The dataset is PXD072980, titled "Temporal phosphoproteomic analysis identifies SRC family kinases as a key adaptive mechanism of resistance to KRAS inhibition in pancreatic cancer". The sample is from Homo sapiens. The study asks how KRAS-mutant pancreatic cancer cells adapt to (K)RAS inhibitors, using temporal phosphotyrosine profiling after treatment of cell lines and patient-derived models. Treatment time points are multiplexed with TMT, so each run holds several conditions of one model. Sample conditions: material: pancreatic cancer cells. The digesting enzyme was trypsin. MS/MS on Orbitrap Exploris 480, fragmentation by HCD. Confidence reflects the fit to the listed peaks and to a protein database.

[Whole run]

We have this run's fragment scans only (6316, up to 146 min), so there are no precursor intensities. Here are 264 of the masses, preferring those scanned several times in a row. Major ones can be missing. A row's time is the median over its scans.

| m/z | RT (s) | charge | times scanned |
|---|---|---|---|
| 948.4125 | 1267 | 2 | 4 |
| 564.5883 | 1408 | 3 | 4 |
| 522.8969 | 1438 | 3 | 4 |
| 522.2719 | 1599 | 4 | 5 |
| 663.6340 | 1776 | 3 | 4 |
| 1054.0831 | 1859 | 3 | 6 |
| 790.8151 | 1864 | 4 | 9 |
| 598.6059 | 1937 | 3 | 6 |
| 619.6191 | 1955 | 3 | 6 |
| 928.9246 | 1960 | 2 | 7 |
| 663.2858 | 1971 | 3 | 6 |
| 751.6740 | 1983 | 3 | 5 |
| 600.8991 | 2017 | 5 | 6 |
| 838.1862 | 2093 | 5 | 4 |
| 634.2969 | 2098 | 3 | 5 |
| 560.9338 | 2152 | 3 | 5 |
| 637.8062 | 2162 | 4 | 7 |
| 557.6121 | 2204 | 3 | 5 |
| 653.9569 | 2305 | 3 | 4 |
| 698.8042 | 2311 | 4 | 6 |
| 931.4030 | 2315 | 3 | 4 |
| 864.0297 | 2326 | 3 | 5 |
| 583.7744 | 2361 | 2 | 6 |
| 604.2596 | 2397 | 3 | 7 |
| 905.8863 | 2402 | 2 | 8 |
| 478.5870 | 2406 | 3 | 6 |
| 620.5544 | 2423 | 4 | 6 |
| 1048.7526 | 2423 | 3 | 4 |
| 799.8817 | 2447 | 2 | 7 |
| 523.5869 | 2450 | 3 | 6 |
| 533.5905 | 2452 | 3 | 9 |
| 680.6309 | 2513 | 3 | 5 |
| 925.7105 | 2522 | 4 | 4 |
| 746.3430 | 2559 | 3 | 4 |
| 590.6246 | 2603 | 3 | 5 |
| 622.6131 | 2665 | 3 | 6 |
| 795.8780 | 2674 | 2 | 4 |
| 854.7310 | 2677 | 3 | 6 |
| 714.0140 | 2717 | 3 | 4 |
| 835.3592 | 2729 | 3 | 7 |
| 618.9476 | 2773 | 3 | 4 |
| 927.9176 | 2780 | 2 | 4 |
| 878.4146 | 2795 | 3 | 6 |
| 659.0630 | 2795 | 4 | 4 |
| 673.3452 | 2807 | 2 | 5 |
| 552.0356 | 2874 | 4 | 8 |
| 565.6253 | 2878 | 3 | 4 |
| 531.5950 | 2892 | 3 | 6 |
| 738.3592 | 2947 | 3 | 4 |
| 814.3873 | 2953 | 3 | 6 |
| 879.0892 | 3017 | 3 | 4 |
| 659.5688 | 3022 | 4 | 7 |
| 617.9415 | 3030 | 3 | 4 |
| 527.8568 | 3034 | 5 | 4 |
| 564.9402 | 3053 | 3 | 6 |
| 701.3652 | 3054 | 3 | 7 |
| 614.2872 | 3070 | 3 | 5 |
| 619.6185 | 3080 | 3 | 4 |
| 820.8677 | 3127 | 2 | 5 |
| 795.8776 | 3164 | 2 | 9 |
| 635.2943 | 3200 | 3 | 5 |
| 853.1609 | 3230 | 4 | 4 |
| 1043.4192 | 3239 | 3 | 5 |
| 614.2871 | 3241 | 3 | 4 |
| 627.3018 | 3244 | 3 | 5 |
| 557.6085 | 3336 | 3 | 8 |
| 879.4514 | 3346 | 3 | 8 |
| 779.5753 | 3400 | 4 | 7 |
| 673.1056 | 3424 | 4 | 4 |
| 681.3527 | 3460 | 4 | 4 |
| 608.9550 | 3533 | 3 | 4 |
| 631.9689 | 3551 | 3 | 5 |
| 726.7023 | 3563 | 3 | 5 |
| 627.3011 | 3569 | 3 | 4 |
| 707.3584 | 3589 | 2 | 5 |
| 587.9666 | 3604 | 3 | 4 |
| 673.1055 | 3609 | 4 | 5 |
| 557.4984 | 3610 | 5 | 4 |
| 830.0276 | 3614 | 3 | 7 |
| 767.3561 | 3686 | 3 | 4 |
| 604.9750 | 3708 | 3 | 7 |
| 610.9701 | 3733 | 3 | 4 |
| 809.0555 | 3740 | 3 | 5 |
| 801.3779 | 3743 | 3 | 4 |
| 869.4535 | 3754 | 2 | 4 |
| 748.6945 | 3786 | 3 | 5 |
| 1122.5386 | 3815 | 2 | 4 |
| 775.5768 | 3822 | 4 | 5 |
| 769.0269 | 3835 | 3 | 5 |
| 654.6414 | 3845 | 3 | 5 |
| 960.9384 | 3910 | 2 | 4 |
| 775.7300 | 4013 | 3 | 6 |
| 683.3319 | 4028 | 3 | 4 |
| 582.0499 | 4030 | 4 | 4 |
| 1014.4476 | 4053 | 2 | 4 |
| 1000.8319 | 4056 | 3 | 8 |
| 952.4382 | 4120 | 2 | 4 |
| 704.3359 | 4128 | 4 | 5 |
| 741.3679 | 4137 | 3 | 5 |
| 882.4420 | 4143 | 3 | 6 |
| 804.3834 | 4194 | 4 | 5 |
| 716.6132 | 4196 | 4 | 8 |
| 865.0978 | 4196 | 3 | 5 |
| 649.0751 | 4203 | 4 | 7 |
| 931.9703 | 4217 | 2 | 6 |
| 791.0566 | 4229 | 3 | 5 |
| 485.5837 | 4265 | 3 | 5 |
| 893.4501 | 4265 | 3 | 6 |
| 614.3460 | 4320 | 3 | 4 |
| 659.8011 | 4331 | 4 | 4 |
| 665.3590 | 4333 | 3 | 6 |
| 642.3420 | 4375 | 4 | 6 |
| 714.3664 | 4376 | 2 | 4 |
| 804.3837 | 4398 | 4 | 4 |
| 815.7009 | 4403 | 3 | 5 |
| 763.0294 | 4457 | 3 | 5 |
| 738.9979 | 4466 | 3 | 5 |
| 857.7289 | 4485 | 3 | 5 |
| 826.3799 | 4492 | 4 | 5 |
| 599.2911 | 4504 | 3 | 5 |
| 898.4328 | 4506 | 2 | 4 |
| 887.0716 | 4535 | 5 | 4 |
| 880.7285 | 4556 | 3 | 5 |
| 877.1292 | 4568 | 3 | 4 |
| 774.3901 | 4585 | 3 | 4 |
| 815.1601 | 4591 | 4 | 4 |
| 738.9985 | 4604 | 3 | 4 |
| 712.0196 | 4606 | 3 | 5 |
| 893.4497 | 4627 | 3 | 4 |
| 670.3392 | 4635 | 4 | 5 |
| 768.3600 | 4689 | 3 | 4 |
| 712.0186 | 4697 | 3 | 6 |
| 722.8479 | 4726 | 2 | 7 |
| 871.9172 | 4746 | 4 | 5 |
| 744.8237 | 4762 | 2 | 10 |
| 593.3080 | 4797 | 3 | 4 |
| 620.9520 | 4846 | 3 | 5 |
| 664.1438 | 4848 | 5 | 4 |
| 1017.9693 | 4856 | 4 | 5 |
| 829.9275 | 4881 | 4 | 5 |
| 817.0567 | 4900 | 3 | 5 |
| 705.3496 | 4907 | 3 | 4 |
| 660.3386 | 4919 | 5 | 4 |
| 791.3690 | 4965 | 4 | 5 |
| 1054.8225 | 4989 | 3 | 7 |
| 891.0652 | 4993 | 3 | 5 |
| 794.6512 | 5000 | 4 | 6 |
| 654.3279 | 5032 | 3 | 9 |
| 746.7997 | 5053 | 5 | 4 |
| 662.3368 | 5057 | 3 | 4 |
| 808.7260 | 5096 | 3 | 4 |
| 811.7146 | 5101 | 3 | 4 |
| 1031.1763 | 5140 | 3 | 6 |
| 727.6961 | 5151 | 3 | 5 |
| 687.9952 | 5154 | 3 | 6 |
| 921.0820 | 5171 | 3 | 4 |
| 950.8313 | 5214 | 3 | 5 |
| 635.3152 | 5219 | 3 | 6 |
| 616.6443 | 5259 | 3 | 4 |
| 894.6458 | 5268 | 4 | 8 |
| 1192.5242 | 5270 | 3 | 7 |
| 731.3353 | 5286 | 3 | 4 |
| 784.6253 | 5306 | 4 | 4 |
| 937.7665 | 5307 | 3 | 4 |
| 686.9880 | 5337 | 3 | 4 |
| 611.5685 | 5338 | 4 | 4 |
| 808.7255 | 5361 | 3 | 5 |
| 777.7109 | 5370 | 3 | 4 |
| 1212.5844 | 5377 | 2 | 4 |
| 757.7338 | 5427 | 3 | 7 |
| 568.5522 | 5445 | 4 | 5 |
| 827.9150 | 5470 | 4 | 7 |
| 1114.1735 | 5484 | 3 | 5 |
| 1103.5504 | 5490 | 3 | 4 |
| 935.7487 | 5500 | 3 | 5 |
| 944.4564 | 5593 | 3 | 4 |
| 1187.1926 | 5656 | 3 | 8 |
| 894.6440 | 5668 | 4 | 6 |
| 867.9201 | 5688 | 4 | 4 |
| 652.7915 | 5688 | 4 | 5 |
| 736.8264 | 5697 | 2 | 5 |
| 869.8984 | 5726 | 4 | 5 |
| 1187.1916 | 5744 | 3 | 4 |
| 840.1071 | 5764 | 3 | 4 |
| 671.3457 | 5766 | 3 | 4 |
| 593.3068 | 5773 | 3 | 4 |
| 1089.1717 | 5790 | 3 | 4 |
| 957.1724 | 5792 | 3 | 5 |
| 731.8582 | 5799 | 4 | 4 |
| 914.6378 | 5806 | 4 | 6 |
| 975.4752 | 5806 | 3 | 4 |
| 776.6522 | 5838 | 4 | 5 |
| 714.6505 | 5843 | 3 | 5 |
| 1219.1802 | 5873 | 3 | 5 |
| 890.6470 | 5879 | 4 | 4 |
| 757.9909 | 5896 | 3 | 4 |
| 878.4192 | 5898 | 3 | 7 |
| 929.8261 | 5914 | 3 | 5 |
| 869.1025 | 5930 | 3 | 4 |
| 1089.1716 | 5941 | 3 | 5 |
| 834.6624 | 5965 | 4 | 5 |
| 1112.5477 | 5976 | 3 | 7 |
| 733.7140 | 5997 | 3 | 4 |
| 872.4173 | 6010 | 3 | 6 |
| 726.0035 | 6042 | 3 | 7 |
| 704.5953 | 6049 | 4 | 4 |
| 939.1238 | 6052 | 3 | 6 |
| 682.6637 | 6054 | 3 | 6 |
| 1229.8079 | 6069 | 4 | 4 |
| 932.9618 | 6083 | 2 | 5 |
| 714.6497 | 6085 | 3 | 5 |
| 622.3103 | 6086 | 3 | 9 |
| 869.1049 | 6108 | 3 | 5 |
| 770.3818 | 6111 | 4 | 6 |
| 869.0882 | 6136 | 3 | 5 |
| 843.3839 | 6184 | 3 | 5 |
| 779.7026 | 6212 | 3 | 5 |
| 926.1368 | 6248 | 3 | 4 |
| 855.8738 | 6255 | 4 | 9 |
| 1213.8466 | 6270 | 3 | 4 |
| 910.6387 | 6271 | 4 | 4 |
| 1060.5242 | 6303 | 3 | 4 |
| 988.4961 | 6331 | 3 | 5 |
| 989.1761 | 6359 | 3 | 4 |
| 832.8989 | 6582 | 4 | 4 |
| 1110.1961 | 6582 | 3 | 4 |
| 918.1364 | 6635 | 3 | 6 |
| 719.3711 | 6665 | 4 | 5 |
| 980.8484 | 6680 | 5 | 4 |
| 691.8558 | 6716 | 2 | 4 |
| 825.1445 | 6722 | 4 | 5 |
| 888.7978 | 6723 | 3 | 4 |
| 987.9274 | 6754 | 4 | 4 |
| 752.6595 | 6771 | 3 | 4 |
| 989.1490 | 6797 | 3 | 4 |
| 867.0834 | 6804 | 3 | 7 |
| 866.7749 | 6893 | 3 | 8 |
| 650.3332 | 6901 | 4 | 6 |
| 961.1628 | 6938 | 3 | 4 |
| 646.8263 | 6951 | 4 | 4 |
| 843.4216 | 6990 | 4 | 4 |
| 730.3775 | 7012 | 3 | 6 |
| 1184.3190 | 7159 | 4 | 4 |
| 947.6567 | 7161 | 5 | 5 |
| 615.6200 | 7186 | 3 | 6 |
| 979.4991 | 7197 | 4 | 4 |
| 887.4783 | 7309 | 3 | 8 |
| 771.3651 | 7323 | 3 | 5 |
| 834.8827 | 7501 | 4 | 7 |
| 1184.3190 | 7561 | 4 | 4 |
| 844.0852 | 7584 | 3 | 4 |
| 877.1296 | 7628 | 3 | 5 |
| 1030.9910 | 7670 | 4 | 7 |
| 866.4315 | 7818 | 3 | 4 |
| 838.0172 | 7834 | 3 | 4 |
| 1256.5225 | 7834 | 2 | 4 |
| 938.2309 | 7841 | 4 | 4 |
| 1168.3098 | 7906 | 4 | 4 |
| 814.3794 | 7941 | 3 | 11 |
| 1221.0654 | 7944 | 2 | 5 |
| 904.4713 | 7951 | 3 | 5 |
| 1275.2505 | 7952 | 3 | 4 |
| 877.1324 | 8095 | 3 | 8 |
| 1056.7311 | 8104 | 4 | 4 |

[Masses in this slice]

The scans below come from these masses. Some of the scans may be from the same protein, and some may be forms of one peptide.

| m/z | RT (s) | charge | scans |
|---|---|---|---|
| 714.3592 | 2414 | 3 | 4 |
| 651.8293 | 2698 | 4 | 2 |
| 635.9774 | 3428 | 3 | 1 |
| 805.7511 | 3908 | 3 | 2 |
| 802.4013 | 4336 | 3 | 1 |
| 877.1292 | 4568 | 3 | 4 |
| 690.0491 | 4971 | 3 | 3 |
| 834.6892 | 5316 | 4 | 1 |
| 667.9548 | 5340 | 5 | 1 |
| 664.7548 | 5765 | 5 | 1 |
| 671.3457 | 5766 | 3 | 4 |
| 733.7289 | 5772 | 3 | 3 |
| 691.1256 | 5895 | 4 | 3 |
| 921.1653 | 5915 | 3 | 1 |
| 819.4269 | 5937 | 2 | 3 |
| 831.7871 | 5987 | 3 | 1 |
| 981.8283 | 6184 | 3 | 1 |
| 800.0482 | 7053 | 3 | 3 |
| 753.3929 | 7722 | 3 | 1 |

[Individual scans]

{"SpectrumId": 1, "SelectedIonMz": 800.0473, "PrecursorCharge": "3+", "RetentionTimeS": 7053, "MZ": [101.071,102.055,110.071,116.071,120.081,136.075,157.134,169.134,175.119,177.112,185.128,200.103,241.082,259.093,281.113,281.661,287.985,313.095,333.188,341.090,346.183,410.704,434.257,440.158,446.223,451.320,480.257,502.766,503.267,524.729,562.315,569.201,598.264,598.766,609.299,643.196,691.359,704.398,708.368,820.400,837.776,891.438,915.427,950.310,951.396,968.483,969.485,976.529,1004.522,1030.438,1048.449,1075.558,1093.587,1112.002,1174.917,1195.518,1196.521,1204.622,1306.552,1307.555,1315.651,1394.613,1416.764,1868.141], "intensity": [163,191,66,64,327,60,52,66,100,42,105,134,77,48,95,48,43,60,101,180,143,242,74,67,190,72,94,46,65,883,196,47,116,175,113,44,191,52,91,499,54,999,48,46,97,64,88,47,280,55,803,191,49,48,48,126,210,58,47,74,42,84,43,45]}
Peptide call: [+304.2071]-EQEEAIAQFPY[+79.9663]VEFTGR [99%]
Explained peaks: 891.438 [b5], 524.729 [y8++], 1048.449 [y8], 820.400 [b4], 120.081 [Imm-F], 1004.522 [b6], 562.315 [b2], 1075.558 [b7], 102.055 [Imm-E], 691.359 [b3], 341.090 [int PY[+79.9663]], 101.071 [Imm-Q], 200.103 [int AQ], 1195.518 [y9], 598.264 [y9++], 609.299 [y5], 185.128 [int AI], 333.188 [y3], 175.119 [y1], 951.396 [y7], 480.257 [y4], 708.368 [y6], 1394.613 [y11], 241.082 [int EE-H2O], 1307.555 [y10-NH3 isotope], 434.257 [b1], 440.158 [int PY[+79.9663]V], 313.095 [int PY[+79.9663]-CO], 136.075 [Imm-Y], 1030.438 [y8-H2O], 157.134 [int AI-CO], 259.093 [int EE], 976.529 [a6], 1306.552 [y10-NH3], 569.201 [int PY[+79.9663]VE]

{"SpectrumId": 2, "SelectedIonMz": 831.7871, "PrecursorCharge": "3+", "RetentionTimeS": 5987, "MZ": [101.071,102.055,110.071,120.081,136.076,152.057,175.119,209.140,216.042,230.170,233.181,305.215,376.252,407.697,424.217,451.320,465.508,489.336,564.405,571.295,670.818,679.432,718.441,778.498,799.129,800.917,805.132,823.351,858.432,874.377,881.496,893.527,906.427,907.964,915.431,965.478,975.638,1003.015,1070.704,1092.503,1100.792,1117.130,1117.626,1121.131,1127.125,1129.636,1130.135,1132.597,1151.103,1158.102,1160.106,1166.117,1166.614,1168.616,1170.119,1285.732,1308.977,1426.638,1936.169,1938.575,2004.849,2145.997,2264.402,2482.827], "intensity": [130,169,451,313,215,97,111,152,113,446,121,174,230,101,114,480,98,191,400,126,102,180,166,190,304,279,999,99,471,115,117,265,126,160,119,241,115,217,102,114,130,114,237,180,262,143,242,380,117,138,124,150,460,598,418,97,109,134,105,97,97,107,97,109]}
Peptide call: [+304.2071]-AIY[+79.9663]SSFK[+304.2071]DDVDLK[+304.2071] [99%]
Explained peaks: 451.320 [y1], 858.432 [b9++], 564.405 [y2], 120.081 [Imm-F], 799.129 [prec-H3PO4+++], 800.917 [b8++], 893.527 [y5], 965.478 [b11++], 376.252 [b1], 1003.015 [y11++], 136.076 [Imm-Y], 489.336 [b2], 778.498 [y4], 679.432 [y3], 305.215 [whole tag], 907.964 [b10++], 906.427 [b5], 881.496 [y10++], 216.042 [Imm-Y(ph)]

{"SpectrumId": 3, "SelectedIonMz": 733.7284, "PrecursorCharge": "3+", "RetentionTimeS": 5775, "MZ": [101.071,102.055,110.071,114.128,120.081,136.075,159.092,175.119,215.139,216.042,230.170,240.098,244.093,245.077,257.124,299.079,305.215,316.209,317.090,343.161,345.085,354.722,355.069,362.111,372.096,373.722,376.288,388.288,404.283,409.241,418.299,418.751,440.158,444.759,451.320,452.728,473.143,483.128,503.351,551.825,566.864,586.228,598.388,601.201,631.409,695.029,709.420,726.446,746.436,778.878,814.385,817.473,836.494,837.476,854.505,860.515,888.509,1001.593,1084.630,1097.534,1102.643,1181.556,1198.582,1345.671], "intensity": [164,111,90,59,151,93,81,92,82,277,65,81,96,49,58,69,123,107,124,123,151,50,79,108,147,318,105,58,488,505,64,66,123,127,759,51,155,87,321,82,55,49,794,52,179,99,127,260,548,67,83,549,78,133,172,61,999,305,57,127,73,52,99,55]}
Peptide call: [+304.2071]-VVQDAALTY[+79.9663]QQFK[+304.2071] [99%]
Explained peaks: 888.509 [b6], 598.388 [y2], 451.320 [y1], 817.473 [b5], 746.436 [b4], 404.283 [b1], 503.351 [b2], 1001.593 [b7], 216.042 [Imm-Y(ph)], 726.446 [y3], 631.409 [b3], 854.505 [y4], 101.071 [Imm-Q], 473.143 [int TY[+79.9663]Q], 120.081 [Imm-F], 345.085 [int TY[+79.9663]], 372.096 [int Y[+79.9663]Q], 837.476 [y4-NH3], 1097.534 [y5], 709.420 [y3-NH3], 317.090 [int TY[+79.9663]-CO], 305.215 [whole tag], 343.161 [int VQD], 376.288 [a1], 1198.582 [y6], 244.093 [int QD], 136.075 [Imm-Y], 215.139 [int LT], 836.494 [y4-H2O], 1102.643 [b8], 860.515 [a6], 257.124 [int QQ], 1084.630 [b8-H2O], 1345.671 [b9], 1181.556 [y6-NH3], 601.201 [int TY[+79.9663]QQ], 586.228 [int LTY[+79.9663]Q]

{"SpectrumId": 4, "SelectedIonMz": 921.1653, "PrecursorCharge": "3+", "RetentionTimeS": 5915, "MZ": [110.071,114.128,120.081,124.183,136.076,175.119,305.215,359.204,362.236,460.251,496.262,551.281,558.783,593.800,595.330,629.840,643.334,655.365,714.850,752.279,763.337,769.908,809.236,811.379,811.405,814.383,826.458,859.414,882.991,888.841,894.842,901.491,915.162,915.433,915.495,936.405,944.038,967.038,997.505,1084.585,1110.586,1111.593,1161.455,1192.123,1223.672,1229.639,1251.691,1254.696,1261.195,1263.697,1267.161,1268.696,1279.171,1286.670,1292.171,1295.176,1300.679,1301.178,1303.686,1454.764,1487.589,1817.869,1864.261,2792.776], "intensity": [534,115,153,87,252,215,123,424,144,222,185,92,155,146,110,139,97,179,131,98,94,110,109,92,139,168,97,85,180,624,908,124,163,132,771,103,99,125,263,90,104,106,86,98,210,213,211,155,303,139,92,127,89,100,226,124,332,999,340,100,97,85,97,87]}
Peptide call: [+304.2071]-GTGY[+79.9663]IK[+304.2071]TELISVSEVHPSR [99%]
Explained peaks: 915.495 [prec-NH3+++], 110.071 [Imm-H], 359.204 [y3], 997.505 [y9], 136.076 [Imm-Y], 175.119 [y1], 1223.672 [y11], 496.262 [y4], 882.991 [b10++], 915.162 [prec-H2O+++], 362.236 [b1], 811.405 [y7], 967.038 [b12-H2O++], 305.215 [whole tag], 595.330 [y5], 769.908 [b8++], 1111.593 [y10 isotope], 1110.586 [y10], 1192.123 [y18-NH3++], 826.458 [b9++], 763.337 [b4]

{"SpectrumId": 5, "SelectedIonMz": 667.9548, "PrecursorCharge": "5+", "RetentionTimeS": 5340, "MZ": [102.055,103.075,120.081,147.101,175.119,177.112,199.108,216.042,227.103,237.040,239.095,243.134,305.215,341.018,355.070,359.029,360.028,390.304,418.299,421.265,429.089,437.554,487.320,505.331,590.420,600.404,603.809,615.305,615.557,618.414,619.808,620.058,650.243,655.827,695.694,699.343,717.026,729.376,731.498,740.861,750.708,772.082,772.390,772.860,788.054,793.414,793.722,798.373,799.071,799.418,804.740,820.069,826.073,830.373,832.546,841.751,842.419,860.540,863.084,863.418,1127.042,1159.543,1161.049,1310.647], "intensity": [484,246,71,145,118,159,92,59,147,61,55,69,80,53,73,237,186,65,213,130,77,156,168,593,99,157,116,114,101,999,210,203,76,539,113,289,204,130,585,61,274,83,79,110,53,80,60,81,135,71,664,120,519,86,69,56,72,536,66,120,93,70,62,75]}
Peptide call: [+304.2071]-ISILEPETGK[+304.2071]DM[+15.9949]SPY[+79.9663]EAYK[+304.2071]R [80%]; [+304.2071]-ISILEPETGK[+304.2071]DM[+15.9949]SPYEAY[+79.9663]K[+304.2071]R [20%]
Positional isomers that this scan does not fully resolve.
Explained peaks (top candidate): 618.414 [b3], 505.331 [b2], 731.498 [b4], 655.827 [y7++], 860.540 [b5], 826.073 [y15+++], 102.055 [Imm-E], 699.343 [y8++], 750.708 [y13+++], 418.299 [b1], 717.026 [y12+++], 487.320 [b2-H2O], 600.404 [b3-H2O], 437.554 [y7+++], 227.103 [int EP], 421.265 [y4++], 175.119 [y1], 772.860 [y9++], 590.420 [a3], 199.108 [int EP-CO], 830.373 [y10++], 798.373 [y10-CH4SO++], 305.215 [whole tag], 1310.647 [y7], 243.134 [int LE], 832.546 [a5], 390.304 [a1], 740.861 [y9-CH4SO++], 793.722 [y14+++], 216.042 [Imm-Y(ph)]

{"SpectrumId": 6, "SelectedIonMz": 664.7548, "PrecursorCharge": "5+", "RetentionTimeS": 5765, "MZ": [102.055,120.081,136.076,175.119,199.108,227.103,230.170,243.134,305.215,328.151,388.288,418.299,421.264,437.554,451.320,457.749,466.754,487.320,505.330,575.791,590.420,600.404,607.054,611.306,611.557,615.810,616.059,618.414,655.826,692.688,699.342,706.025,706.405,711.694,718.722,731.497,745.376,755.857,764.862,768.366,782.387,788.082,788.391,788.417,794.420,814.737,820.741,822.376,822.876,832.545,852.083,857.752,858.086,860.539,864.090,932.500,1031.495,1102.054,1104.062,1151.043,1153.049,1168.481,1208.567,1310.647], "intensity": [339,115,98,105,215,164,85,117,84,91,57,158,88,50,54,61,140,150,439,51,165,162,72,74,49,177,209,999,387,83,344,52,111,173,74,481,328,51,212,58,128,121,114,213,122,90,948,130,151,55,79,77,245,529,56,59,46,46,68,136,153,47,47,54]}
Peptide call: [+304.2071]-ISILEPETGK[+304.2071]DMSPY[+79.9663]EAYK[+304.2071]R [75%]; [+304.2071]-ISILEPETGK[+304.2071]DMSPYEAY[+79.9663]K[+304.2071]R [20%]
Positional isomers that this scan does not fully resolve.
Explained peaks (top candidate): 618.414 [b3], 820.741 [y15+++], 860.539 [b5], 731.497 [b4], 505.330 [b2], 655.826 [y7++], 699.342 [y8++], 102.055 [Imm-E], 745.376 [y13+++], 199.108 [int EP-CO], 764.862 [y9++], 711.694 [y12+++], 590.420 [a3], 227.103 [int EP], 600.404 [b3-H2O], 418.299 [b1], 822.876 [y10++ isotope], 487.320 [b2-H2O], 822.376 [y10++], 243.134 [int LE], 788.391 [y14+++], 706.405 [int TGK[+304.2071]D], 175.119 [y1], 136.076 [Imm-Y], 328.151 [int PET], 421.264 [y4++], 305.215 [whole tag], 692.688 [y11+++], 932.500 [int PETGK[+304.2071]D], 832.545 [a5], 1310.647 [y7], 755.857 [y9-H2O++], 437.554 [y7+++]

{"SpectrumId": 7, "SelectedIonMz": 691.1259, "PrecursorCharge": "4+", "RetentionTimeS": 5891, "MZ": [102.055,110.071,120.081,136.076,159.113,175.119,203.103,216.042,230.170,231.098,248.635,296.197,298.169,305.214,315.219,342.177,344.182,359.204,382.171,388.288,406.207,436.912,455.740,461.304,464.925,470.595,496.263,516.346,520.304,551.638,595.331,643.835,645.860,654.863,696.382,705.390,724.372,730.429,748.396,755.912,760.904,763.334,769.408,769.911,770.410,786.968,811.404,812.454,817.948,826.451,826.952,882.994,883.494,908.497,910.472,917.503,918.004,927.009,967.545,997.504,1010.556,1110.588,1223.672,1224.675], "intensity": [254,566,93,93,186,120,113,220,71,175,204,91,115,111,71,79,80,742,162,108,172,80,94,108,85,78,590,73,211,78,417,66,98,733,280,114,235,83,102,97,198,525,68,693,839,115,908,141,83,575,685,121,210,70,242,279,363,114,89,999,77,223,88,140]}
The same neutral mass as scan 4, in a different charge state and at about the same time. The peaks in common include scan 4's y1, y3, y4, y5, y7, y9, y10 and y11.
Peptide call: [+304.2071]-GTGY[+79.9663]IK[+304.2071]TELISVSEVHPSR [99%]
Explained peaks: 997.504 [y9], 811.404 [y7], 770.410 [b8++ isotope], 359.204 [y3], 654.863 [b6++], 769.911 [b8++], 826.952 [b9++ isotope], 496.263 [y4], 826.451 [b9++], 110.071 [Imm-H], 763.334 [b4], 595.331 [y5], 918.004 [b11-NH3++], 696.382 [b7-H2O++], 917.503 [b11-H2O++], 102.055 [Imm-E], 910.472 [y8], 724.372 [y6], 1110.588 [y10], 216.042 [Imm-Y(ph)], 520.304 [b3], 883.494 [b10++ isotope], 248.635 [y4++], 760.904 [b8-H2O++], 231.098 [int TE], 406.207 [y7++], 882.994 [b10++], 175.119 [y1], 298.169 [y5++], 705.390 [b7++], 203.103 [int TE-CO], 305.214 [whole tag], 645.860 [b6-H2O++], 455.740 [y8++], 136.076 [Imm-Y], 1223.672 [y11], 344.182 [int TEL], 342.177 [y3-NH3], 1010.556 [b13-H2O++]

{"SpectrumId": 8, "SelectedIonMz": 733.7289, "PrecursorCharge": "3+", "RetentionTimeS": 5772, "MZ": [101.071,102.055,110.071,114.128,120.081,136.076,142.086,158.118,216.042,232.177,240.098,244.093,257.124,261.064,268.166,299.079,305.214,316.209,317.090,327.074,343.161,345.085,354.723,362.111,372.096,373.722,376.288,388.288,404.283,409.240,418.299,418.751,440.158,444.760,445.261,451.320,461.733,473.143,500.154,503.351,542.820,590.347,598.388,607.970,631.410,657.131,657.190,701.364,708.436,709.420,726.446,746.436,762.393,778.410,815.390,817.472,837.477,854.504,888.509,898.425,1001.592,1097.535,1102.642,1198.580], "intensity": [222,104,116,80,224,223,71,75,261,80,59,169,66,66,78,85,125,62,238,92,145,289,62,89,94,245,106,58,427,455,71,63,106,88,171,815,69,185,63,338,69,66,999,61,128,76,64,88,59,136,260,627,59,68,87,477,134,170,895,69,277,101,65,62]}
The same precursor as scan 3 and at about the same time. Recurring here: that scan's b7, b8, y1, y2, y3, y4, y5 and y6.
Peptide call: [+304.2071]-VVQDAALTY[+79.9663]QQFK[+304.2071] [99%]
Explained peaks: 598.388 [y2], 888.509 [b6], 451.320 [y1], 746.436 [b4], 817.472 [b5], 404.283 [b1], 503.351 [b2], 345.085 [int TY[+79.9663]], 1001.592 [b7], 216.042 [Imm-Y(ph)], 726.446 [y3], 317.090 [int TY[+79.9663]-CO], 120.081 [Imm-F], 136.076 [Imm-Y], 101.071 [Imm-Q], 473.143 [int TY[+79.9663]Q], 854.504 [y4], 244.093 [int QD], 343.161 [int VQD], 709.420 [y3-NH3], 837.477 [y4-NH3], 631.410 [b3], 305.214 [whole tag], 376.288 [a1], 1097.535 [y5], 372.096 [int Y[+79.9663]Q], 327.074 [int TY[+79.9663]-H2O], 257.124 [int QQ], 1102.642 [b8], 500.154 [int Y[+79.9663]QQ], 1198.580 [y6], 708.436 [y3-H2O]

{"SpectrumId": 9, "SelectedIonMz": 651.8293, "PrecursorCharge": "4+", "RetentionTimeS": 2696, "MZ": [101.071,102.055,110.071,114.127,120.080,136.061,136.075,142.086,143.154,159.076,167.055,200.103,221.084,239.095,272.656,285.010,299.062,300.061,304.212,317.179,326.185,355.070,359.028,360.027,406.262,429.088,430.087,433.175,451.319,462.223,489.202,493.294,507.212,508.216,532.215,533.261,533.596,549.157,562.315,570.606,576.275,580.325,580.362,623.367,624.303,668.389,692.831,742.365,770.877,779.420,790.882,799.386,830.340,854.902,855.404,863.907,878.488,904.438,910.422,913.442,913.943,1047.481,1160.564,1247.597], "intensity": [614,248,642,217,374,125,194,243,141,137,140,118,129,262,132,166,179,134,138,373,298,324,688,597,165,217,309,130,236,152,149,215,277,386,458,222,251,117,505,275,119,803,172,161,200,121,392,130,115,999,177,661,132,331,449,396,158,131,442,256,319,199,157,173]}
Peptide call: [+304.2071]-TSSAQVEGGVHSLHSY[+79.9663]EK[+304.2071] [99%]
Explained peaks: 779.420 [b5], 580.325 [b3], 799.386 [y11++], 110.071 [Imm-H], 101.071 [Imm-Q], 562.315 [b3-H2O], 855.404 [y12-H2O++ isotope], 910.422 [y4], 863.907 [y12++], 692.831 [y8++], 854.902 [y12-H2O++], 913.943 [y13++ isotope], 913.442 [y13++], 533.596 [y11+++ isotope], 102.055 [Imm-E], 451.319 [y1], 533.261 [y11+++], 493.294 [b2], 624.303 [y7++], 1047.481 [y5], 136.075 [Imm-Y], 1247.597 [y7], 580.362 [y2], 406.262 [b1], 878.488 [b6], 1160.564 [y6], 462.223 [y8+++], 159.076 [int SA], 904.438 [y13-H2O++], 742.365 [y9++], 576.275 [y12+++], 200.103 [int AQ], 770.877 [y10++]

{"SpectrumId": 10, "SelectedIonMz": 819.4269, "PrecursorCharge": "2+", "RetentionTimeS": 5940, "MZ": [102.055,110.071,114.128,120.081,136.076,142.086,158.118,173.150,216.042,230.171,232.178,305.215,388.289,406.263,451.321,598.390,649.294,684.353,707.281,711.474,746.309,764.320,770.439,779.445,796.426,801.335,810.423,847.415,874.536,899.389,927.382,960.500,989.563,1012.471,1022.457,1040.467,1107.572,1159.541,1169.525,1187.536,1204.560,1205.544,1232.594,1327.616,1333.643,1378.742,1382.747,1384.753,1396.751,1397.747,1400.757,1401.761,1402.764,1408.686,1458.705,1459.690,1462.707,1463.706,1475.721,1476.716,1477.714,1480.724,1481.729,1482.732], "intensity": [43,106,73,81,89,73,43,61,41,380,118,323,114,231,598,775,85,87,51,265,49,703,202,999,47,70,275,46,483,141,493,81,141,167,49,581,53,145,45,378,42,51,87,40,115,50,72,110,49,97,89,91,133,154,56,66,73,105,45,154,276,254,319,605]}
Peptide call: [+304.2071]-TY[+79.9663]DYLFK[+304.2071] [99%]
Explained peaks: 598.390 [y2], 764.320 [b3], 451.321 [y1], 1040.467 [b5], 927.382 [b4], 874.536 [y4], 1187.536 [b6], 305.215 [whole tag], 810.423 [prec-H2O++], 711.474 [y3], 406.263 [b1], 770.439 [prec-H3PO4++], 1012.471 [a5], 1159.541 [a6], 989.563 [y5], 899.389 [a4], 136.076 [Imm-Y], 1232.594 [y6], 649.294 [b2], 120.081 [Imm-F], 1022.457 [b5-H2O], 746.309 [b3-H2O], 1169.525 [b6-H2O], 216.042 [Imm-Y(ph)]

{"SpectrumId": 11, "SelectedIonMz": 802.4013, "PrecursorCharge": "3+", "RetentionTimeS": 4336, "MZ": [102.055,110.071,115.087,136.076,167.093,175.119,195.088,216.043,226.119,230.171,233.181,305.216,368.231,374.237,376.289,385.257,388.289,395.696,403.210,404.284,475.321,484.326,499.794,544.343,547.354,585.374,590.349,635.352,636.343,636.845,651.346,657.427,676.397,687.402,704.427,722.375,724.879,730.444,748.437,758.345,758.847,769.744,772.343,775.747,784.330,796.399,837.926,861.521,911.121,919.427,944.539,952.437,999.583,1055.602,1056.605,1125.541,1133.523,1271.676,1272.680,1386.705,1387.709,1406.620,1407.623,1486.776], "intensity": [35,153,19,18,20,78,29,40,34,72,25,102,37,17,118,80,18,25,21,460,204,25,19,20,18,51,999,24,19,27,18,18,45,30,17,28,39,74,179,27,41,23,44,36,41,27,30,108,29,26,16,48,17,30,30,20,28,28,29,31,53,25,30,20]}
Peptide call: [+304.2071]-VADPAY[+79.9663]LPT[+79.9663]QQDVLRVR [90%]
Explained peaks: 590.349 [b3], 404.284 [b1], 475.321 [b2], 376.289 [a1], 305.216 [whole tag], 175.119 [y1], 1387.709 [y11-NH3], 216.043 [Imm-Y(ph)], 687.402 [b4], 796.399 [prec-H2O+++], 769.744 [prec-H3PO4+++], 136.076 [Imm-Y]

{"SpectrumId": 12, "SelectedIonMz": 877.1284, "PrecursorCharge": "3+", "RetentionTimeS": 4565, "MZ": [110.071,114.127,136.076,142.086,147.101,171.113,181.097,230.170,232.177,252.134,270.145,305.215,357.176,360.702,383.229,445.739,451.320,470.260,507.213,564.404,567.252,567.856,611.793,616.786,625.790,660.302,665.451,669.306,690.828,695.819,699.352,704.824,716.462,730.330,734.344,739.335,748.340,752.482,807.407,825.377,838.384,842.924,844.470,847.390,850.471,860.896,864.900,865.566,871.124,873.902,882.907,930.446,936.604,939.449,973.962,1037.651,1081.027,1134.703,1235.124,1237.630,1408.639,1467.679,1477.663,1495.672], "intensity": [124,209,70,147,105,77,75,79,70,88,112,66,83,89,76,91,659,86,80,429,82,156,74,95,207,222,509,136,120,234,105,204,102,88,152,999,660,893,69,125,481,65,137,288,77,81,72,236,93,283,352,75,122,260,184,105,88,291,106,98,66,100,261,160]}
Peptide call: [+304.2071]-SGRDY[+79.9663]STVSASPTALSTLK[+304.2071] [99%]
Explained peaks: 739.335 [b11-H2O++], 752.482 [y4], 748.340 [b11++], 451.320 [y1], 665.451 [y3], 838.384 [b13-H2O++], 564.404 [y2], 882.907 [b14++], 1134.703 [y8], 847.390 [b13++], 873.902 [b14-H2O++], 1477.663 [b11-H2O], 939.449 [b15++], 865.566 [y5], 695.819 [b10-H2O++], 660.302 [b9-H2O++], 625.790 [b8++], 704.824 [b10++], 973.962 [b16-H2O++], 1495.672 [b11], 567.856 [y8++], 844.470 [prec-H3PO4+++], 669.306 [b9++], 936.604 [y6], 270.145 [int PTA], 1037.651 [y7], 1467.679 [a11], 616.786 [b8-H2O++], 871.124 [prec-H2O+++], 360.702 [b4++], 252.134 [int PTA-H2O], 1081.027 [b18-H2O++], 470.260 [int PTALS], 357.176 [int ASPT], 567.252 [b7-H2O++], 383.229 [int PTAL], 930.446 [b15-H2O++], 136.076 [Imm-Y], 1408.639 [b10], 305.215 [whole tag]

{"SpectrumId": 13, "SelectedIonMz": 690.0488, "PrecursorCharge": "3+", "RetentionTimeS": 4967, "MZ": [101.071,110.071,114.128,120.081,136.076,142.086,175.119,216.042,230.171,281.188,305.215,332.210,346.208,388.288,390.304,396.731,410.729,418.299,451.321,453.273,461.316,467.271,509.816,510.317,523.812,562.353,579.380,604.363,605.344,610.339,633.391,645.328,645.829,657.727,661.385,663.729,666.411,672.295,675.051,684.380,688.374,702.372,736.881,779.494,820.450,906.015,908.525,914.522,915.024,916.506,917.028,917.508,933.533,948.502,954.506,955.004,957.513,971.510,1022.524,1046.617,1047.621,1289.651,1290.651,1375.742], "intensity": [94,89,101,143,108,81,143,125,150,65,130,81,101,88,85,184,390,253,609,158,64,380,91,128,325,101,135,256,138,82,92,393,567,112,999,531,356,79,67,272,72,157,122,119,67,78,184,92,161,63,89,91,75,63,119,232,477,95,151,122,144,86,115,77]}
Peptide call: [+304.2071]-RTEELIY[+79.9663]LSQK[+304.2071] [99%]
Explained peaks: 451.321 [y1], 645.829 [b7++ isotope], 645.328 [b7++], 410.729 [b4++], 467.271 [b5++], 666.411 [y3], 523.812 [b6++], 684.380 [prec-NH3+++], 1022.524 [y5], 1047.621 [b6 isotope], 579.380 [y2], 305.215 [whole tag], 216.042 [Imm-Y(ph)], 1046.617 [b6], 779.494 [y4], 1290.651 [b7 isotope], 136.076 [Imm-Y], 346.208 [b3++], 101.071 [Imm-Q], 1289.651 [b7], 933.533 [b5], 820.450 [b4], 461.316 [b1], 916.506 [b5-NH3]

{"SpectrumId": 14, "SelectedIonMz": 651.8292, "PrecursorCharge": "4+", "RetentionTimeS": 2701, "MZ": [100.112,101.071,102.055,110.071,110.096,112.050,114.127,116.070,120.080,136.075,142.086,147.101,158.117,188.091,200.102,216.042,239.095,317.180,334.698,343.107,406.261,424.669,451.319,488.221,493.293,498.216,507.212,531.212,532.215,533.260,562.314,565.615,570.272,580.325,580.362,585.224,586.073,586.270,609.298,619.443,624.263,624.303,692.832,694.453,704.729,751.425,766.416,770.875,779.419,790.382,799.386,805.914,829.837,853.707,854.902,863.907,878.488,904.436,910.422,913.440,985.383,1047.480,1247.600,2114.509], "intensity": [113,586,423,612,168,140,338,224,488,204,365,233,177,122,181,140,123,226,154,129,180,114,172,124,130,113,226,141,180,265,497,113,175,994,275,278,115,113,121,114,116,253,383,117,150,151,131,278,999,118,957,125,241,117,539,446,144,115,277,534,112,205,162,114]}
The same precursor as scan 9 and at about the same time. The peaks in common include that scan's y7, y7++, y8++, y10++, y11++, y11+++, y12++ and y13++.
Peptide call: [+304.2071]-TSSAQVEGGVHSLHSY[+79.9663]EK[+304.2071] [99%]
Explained peaks: 779.419 [b5], 580.325 [b3], 799.386 [y11++], 110.071 [Imm-H], 101.071 [Imm-Q], 854.902 [y12-H2O++], 913.440 [y13++], 562.314 [b3-H2O], 863.907 [y12++], 102.055 [Imm-E], 692.832 [y8++], 770.875 [y10++], 910.422 [y4], 580.362 [y2], 533.260 [y11+++], 624.303 [y7++], 1047.480 [y5], 136.075 [Imm-Y], 200.102 [int AQ], 406.261 [b1], 451.319 [y1], 1247.600 [y7], 751.425 [a5], 878.488 [b6], 216.042 [Imm-Y(ph)], 493.293 [b2], 609.298 [y13+++], 790.382 [y11-H2O++], 904.436 [y13-H2O++]

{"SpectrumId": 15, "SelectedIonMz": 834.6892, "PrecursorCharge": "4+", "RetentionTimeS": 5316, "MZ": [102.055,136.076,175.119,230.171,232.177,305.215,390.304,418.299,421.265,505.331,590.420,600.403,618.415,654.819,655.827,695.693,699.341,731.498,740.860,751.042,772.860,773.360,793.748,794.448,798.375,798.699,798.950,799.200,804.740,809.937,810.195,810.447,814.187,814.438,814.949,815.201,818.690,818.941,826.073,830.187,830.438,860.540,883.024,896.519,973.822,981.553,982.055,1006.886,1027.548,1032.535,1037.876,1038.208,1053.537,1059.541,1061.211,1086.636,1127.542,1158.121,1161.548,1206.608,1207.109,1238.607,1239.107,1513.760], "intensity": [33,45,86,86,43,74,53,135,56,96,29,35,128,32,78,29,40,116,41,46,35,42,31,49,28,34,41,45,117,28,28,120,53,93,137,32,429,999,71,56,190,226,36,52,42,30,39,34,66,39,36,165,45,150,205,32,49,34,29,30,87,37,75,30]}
Peptide call: [+304.2071]-ISILEPETGK[+304.2071]DM[+15.9949]SPY[+79.9663]EAYK[+304.2071]R [75%]; [+304.2071]-ISILEPETGK[+304.2071]DM[+15.9949]SPYEAY[+79.9663]K[+304.2071]R [20%]
Positional isomers that this scan does not fully resolve.
Explained peaks (top candidate): 818.941 [prec-CH4SO++++ isotope], 818.690 [prec-CH4SO++++], 860.540 [b5], 830.438 [prec-NH3++++], 418.299 [b1], 618.415 [b3], 731.498 [b4], 505.331 [b2], 175.119 [y1], 655.827 [y7++], 1239.107 [b16-H2O++], 305.215 [whole tag], 826.073 [y15+++], 830.187 [prec-H2O++++], 421.265 [y4++], 390.304 [a1], 896.519 [b11++], 136.076 [Imm-Y], 773.360 [y9++ isotope], 740.860 [y9-CH4SO++], 699.341 [y8++], 1238.607 [y15++], 600.403 [b3-H2O], 772.860 [y9++], 102.055 [Imm-E], 1086.636 [b7], 1206.608 [y15-CH4SO++], 590.420 [a3], 810.195 [prec-H3PO4++++]

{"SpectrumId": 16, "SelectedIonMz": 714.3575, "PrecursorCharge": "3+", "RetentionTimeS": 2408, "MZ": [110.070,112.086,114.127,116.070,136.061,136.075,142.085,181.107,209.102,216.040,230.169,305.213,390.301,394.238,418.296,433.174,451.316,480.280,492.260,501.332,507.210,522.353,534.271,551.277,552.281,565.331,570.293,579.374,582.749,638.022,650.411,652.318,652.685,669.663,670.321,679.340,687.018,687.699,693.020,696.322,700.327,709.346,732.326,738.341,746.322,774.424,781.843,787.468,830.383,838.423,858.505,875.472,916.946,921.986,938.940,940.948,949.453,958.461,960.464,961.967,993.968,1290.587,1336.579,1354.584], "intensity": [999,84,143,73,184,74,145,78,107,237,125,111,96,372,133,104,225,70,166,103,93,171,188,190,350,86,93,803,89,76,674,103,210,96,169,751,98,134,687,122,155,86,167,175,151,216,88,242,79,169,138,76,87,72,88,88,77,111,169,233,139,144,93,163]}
Peptide call: [+304.2071]-LM[+15.9949]TGDTY[+79.9663]TAHAGAK[+304.2071] [99%]
Explained peaks: 110.070 [Imm-H], 579.374 [y3], 693.020 [prec-CH4SO+++], 650.411 [y4], 394.238 [y5++], 787.468 [y5], 216.040 [Imm-Y(ph)], 451.316 [y1], 774.424 [b5-CH4SO], 738.341 [y11++], 522.353 [y2], 838.423 [b5], 1354.584 [b9], 746.322 [b10++], 1290.587 [b9-CH4SO], 858.505 [y6], 418.296 [b1], 305.213 [whole tag], 209.102 [int AH], 501.332 [b2-CH4SO], 652.318 [y9++], 390.301 [a1], 1336.579 [b9-H2O], 781.843 [b11++], 565.331 [b2], 181.107 [int AH-CO], 875.472 [b6-CH4SO], 136.075 [Imm-Y], 480.280 [y7++]

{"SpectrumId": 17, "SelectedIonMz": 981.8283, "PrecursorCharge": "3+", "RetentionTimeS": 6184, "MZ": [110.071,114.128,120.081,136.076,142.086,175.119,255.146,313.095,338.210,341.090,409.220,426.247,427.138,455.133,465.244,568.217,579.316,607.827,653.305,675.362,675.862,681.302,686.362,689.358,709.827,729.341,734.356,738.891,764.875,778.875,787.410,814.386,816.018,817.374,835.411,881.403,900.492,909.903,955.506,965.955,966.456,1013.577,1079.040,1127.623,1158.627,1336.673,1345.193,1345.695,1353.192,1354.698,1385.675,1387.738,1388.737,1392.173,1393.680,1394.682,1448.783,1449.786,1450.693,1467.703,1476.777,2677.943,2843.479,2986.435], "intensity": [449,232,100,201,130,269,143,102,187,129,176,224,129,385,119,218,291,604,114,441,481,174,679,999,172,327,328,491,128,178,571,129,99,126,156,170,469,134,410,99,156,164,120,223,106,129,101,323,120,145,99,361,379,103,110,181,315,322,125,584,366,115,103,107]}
Peptide call: [+304.2071]-VRDPAGQEGYVPY[+79.9663]NILTPYPGPR [99%]
Explained peaks: 689.358 [b10++], 686.362 [y6], 607.827 [b9++], 1467.703 [y12], 787.410 [y7], 738.891 [b11++], 900.492 [y8], 455.133 [int PY[+79.9663]N], 1476.777 [b11], 734.356 [y12++], 1449.786 [a11 isotope], 1448.783 [a11], 579.316 [b8++], 175.119 [y1], 426.247 [y4], 1127.623 [y10], 568.217 [int PY[+79.9663]NI], 136.076 [Imm-Y], 338.210 [b3++], 409.220 [y4-NH3], 681.302 [int PY[+79.9663]NIL], 1013.577 [y9], 966.456 [b14++ isotope], 255.146 [y2-NH3], 341.090 [int PY[+79.9663]], 1079.040 [b16++], 313.095 [int PY[+79.9663]-CO], 965.955 [b14++]

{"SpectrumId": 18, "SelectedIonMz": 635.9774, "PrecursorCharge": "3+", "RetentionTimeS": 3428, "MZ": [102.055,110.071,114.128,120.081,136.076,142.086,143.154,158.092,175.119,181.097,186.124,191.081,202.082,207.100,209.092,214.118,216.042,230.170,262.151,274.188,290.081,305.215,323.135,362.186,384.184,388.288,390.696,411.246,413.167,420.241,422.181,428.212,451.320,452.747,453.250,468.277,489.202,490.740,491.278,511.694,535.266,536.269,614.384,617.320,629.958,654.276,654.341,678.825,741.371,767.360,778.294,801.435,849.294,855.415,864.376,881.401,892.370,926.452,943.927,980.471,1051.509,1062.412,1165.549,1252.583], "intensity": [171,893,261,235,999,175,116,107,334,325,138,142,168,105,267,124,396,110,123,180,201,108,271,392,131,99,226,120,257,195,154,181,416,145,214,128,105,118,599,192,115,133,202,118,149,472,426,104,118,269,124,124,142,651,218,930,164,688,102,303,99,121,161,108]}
Peptide call: [+304.2071]-DAYSGGAVNLY[+79.9663]HVR [99%]
Explained peaks: 136.076 [Imm-Y], 881.401 [y6], 110.071 [Imm-H], 926.452 [b7], 855.415 [b6], 491.278 [b2], 654.276 [y4], 654.341 [b3], 216.042 [Imm-Y(ph)], 175.119 [y1], 980.471 [y7], 767.360 [y5], 864.376 [y6-NH3], 420.241 [b1], 274.188 [y2], 202.082 [int SGG], 1165.549 [y10], 186.124 [int VN-CO], 384.184 [y5++], 214.118 [int VN], 411.246 [y3], 490.740 [y7++], 741.371 [b4], 1252.583 [y11], 305.215 [whole tag], 158.092 [y1-NH3], 1051.509 [y8]

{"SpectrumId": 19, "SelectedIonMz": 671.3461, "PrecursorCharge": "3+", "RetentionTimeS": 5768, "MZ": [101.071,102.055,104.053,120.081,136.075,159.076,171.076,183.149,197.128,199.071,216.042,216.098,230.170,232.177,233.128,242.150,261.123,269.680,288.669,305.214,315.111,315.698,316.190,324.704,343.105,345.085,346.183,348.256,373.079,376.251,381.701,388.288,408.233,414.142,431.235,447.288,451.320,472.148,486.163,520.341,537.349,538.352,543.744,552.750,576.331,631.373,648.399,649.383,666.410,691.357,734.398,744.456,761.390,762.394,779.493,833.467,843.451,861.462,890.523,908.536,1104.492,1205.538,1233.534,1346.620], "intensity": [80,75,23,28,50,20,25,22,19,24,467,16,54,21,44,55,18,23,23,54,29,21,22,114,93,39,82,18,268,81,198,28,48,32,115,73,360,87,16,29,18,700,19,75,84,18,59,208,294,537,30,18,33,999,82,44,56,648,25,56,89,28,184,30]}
Peptide call: [+304.2071]-AAEDAVY[+79.9663]ELQSK[+304.2071] [99%]
Explained peaks: 762.394 [b5], 538.352 [y2], 861.462 [b6], 691.357 [b4], 216.042 [Imm-Y(ph)], 451.320 [y1], 666.410 [y3], 373.079 [int Y[+79.9663]E], 649.383 [y3-NH3], 1233.534 [b8], 324.704 [y3-H2O++], 343.105 [int VY[+79.9663]], 1104.492 [b7], 472.148 [int VY[+79.9663]E], 576.331 [b3], 779.493 [y4], 376.251 [b1], 101.071 [Imm-Q], 102.055 [Imm-E], 447.288 [b2], 648.399 [y3-H2O], 908.536 [y5], 843.451 [b6-H2O], 242.150 [int LQ], 305.214 [whole tag], 136.075 [Imm-Y], 833.467 [a6], 345.085 [int Y[+79.9663]E-CO], 414.142 [int AVY[+79.9663]], 1346.620 [b9], 734.398 [a5], 520.341 [y2-H2O], 315.111 [int VY[+79.9663]-CO], 1205.538 [a8], 890.523 [y5-H2O], 269.680 [y2++], 348.256 [a1], 216.098 [int QS], 486.163 [int Y[+79.9663]EL]

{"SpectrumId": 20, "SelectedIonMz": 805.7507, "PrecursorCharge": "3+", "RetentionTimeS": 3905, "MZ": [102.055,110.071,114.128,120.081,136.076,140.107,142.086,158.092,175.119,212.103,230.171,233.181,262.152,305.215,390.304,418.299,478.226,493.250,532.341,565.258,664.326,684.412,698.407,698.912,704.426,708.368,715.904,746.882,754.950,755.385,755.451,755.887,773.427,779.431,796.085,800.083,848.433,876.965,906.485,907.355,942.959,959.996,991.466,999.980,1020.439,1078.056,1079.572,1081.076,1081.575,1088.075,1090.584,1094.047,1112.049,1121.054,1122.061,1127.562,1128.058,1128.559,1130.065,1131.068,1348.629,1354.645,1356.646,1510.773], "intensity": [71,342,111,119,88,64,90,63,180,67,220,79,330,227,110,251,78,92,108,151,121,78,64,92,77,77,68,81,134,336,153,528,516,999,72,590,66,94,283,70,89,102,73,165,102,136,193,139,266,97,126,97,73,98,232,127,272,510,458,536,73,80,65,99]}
Peptide call: [+304.2071]-INTASDGK[+304.2071]LY[+79.9663]VSSESR [99%]
Explained peaks: 800.083 [prec-NH3+++], 755.887 [y10++ isotope], 755.385 [y10++], 262.152 [y2], 906.485 [b6], 418.299 [b1], 305.215 [whole tag], 175.119 [y1], 755.451 [b9++ isotope], 565.258 [y5], 754.950 [b9++], 664.326 [y6], 390.304 [a1], 532.341 [b2], 1020.439 [y8], 698.912 [b8++ isotope], 136.076 [Imm-Y], 478.226 [y4], 704.426 [b4], 102.055 [Imm-E], 907.355 [y7], 698.407 [b8++], 158.092 [y1-NH3]

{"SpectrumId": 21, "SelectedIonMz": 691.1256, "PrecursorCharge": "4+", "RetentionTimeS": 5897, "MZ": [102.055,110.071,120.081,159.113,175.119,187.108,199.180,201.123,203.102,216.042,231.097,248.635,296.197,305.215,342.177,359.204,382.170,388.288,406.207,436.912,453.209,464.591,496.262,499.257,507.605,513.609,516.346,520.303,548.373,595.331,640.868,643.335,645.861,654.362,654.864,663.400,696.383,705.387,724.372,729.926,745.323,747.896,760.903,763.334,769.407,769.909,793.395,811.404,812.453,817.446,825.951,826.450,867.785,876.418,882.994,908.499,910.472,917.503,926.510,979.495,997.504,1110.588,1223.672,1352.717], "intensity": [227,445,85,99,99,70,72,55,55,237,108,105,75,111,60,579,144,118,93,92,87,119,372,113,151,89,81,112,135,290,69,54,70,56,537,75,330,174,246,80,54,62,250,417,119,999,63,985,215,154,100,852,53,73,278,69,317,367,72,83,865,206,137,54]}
Same neutral mass as scan 4, in a different charge state and at about the same time. The peaks in common include scan 4's y1, y3, y4, y5, y7, y9, y10 and y11.
Peptide call: [+304.2071]-GTGY[+79.9663]IK[+304.2071]TELISVSEVHPSR [99%]
Explained peaks: 769.909 [b8++], 811.404 [y7], 997.504 [y9], 826.450 [b9++], 359.204 [y3], 654.864 [b6++], 110.071 [Imm-H], 763.334 [b4], 496.262 [y4], 917.503 [b11-H2O++], 696.383 [b7-H2O++], 910.472 [y8], 595.331 [y5], 882.994 [b10++], 760.903 [b8-H2O++], 724.372 [y6], 216.042 [Imm-Y(ph)], 102.055 [Imm-E], 1110.588 [y10], 705.387 [b7++], 817.446 [b9-H2O++], 1223.672 [y11], 499.257 [y9++], 520.303 [b3], 305.215 [whole tag], 231.097 [int TE], 248.635 [y4++], 175.119 [y1], 159.113 [int SV-CO], 406.207 [y7++], 453.209 [int SEVH], 979.495 [y9-H2O], 663.400 [int K[+304.2071]TE], 876.418 [b5], 926.510 [b11++], 645.861 [b6-H2O++], 187.108 [int SV], 793.395 [y7-H2O], 342.177 [y3-NH3], 203.102 [int TE-CO], 201.123 [int IS], 745.323 [b4-H2O], 1352.717 [y12]

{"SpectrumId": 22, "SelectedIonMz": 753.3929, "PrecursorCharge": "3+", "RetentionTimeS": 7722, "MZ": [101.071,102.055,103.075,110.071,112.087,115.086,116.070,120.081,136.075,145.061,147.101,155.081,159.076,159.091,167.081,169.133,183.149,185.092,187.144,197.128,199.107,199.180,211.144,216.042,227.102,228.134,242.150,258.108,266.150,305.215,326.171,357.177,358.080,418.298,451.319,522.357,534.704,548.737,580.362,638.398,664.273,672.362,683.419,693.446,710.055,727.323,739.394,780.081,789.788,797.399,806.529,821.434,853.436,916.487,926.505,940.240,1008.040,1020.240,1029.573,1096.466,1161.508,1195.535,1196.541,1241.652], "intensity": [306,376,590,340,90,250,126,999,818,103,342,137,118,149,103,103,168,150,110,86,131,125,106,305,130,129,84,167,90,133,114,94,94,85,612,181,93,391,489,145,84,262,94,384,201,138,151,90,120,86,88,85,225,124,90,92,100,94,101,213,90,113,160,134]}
Peptide call: [+304.2071]-TFGENY[+79.9663]VQELLEK[+304.2071] [99%]
Explained peaks: 120.081 [Imm-F], 136.075 [Imm-Y], 451.319 [y1], 580.362 [y2], 693.446 [y3], 102.055 [Imm-E], 101.071 [Imm-Q], 216.042 [Imm-Y(ph)], 853.436 [b5], 1096.466 [b6], 1196.541 [b7 isotope], 739.394 [b4], 305.215 [whole tag], 1195.535 [b7], 357.177 [int VQE], 806.529 [y4]

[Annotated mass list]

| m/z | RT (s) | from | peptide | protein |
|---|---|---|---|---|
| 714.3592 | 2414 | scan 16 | [+304.2071]-LM[+15.9949]TGDTY[+79.9663]TAHAGAK[+304.2071] | ABL1 (or a close relative) |
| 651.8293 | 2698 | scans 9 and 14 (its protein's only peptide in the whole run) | [+304.2071]-TSSAQVEGGVHSLHSY[+79.9663]EK[+304.2071] | IMPDH2 (rests on one peptide) |
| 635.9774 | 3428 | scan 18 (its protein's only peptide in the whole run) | [+304.2071]-DAYSGGAVNLY[+79.9663]HVR | PSMB5 (rests on one peptide) |
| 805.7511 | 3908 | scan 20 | [+304.2071]-INTASDGK[+304.2071]LY[+79.9663]VSSESR | ABL1 |
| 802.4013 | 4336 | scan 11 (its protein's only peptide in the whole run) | [+304.2071]-VADPAY[+79.9663]LPT[+79.9663]QQDVLRVR | GNAQ (rests on one peptide) |
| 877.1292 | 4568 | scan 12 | [+304.2071]-SGRDY[+79.9663]STVSASPTALSTLK[+304.2071] | ARHGEF5 |
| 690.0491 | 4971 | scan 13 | [+304.2071]-RTEELIY[+79.9663]LSQK[+304.2071] | ARHGEF5 |
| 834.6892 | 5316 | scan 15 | [+304.2071]-ISILEPETGK[+304.2071]DM[+15.9949]SPY[+79.9663]EAYK[+304.2071]R (site uncertain) | EVPL |
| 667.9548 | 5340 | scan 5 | [+304.2071]-ISILEPETGK[+304.2071]DM[+15.9949]SPY[+79.9663]EAYK[+304.2071]R (site uncertain) | EVPL |
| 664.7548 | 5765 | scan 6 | [+304.2071]-ISILEPETGK[+304.2071]DMSPY[+79.9663]EAYK[+304.2071]R (site uncertain) | EVPL |
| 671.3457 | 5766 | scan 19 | [+304.2071]-AAEDAVY[+79.9663]ELQSK[+304.2071] | EVPL |
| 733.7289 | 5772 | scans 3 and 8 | [+304.2071]-VVQDAALTY[+79.9663]QQFK[+304.2071] | EVPL |
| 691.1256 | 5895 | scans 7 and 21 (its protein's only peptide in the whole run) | [+304.2071]-GTGY[+79.9663]IK[+304.2071]TELISVSEVHPSR | STAT1 (rests on one peptide) |
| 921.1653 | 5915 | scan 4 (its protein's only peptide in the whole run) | [+304.2071]-GTGY[+79.9663]IK[+304.2071]TELISVSEVHPSR | STAT1 (rests on one peptide) |
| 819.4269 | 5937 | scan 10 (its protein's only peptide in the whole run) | [+304.2071]-TY[+79.9663]DYLFK[+304.2071] | RAB8A (or a close relative) (rests on one peptide) |
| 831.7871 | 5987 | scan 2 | [+304.2071]-AIY[+79.9663]SSFK[+304.2071]DDVDLK[+304.2071] | KIRREL1 |
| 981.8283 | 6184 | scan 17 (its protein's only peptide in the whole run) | [+304.2071]-VRDPAGQEGYVPY[+79.9663]NILTPYPGPR | EPS8L1 (rests on one peptide) |
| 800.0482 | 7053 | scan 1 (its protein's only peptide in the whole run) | [+304.2071]-EQEEAIAQFPY[+79.9663]VEFTGR | TMEM106C (rests on one peptide) |
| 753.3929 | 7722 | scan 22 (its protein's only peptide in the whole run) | [+304.2071]-TFGENY[+79.9663]VQELLEK[+304.2071] | PLPBP (rests on one peptide) |

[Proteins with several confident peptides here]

- Scans 3, 5, 6, 8, 15 and 19: 3 peptides of Envoplakin (EVPL, Q92817). These scans cover residues 744-756, 1346-1357 and 1686-1705 of its 2033 residues.
- Scans 12 and 13: 2 peptides of Rho guanine nucleotide exchange factor 5 (ARHGEF5, Q12774). These scans cover residues 652-670 and 1364-1374 of its 1597 residues.
- Scans 16 and 20: 2 peptides of Tyrosine-protein kinase ABL1 (ABL1, P00519). These scans cover residues 176-191 and 387-400 of its 1130 residues. 1 of the peptides could also come from a close relative.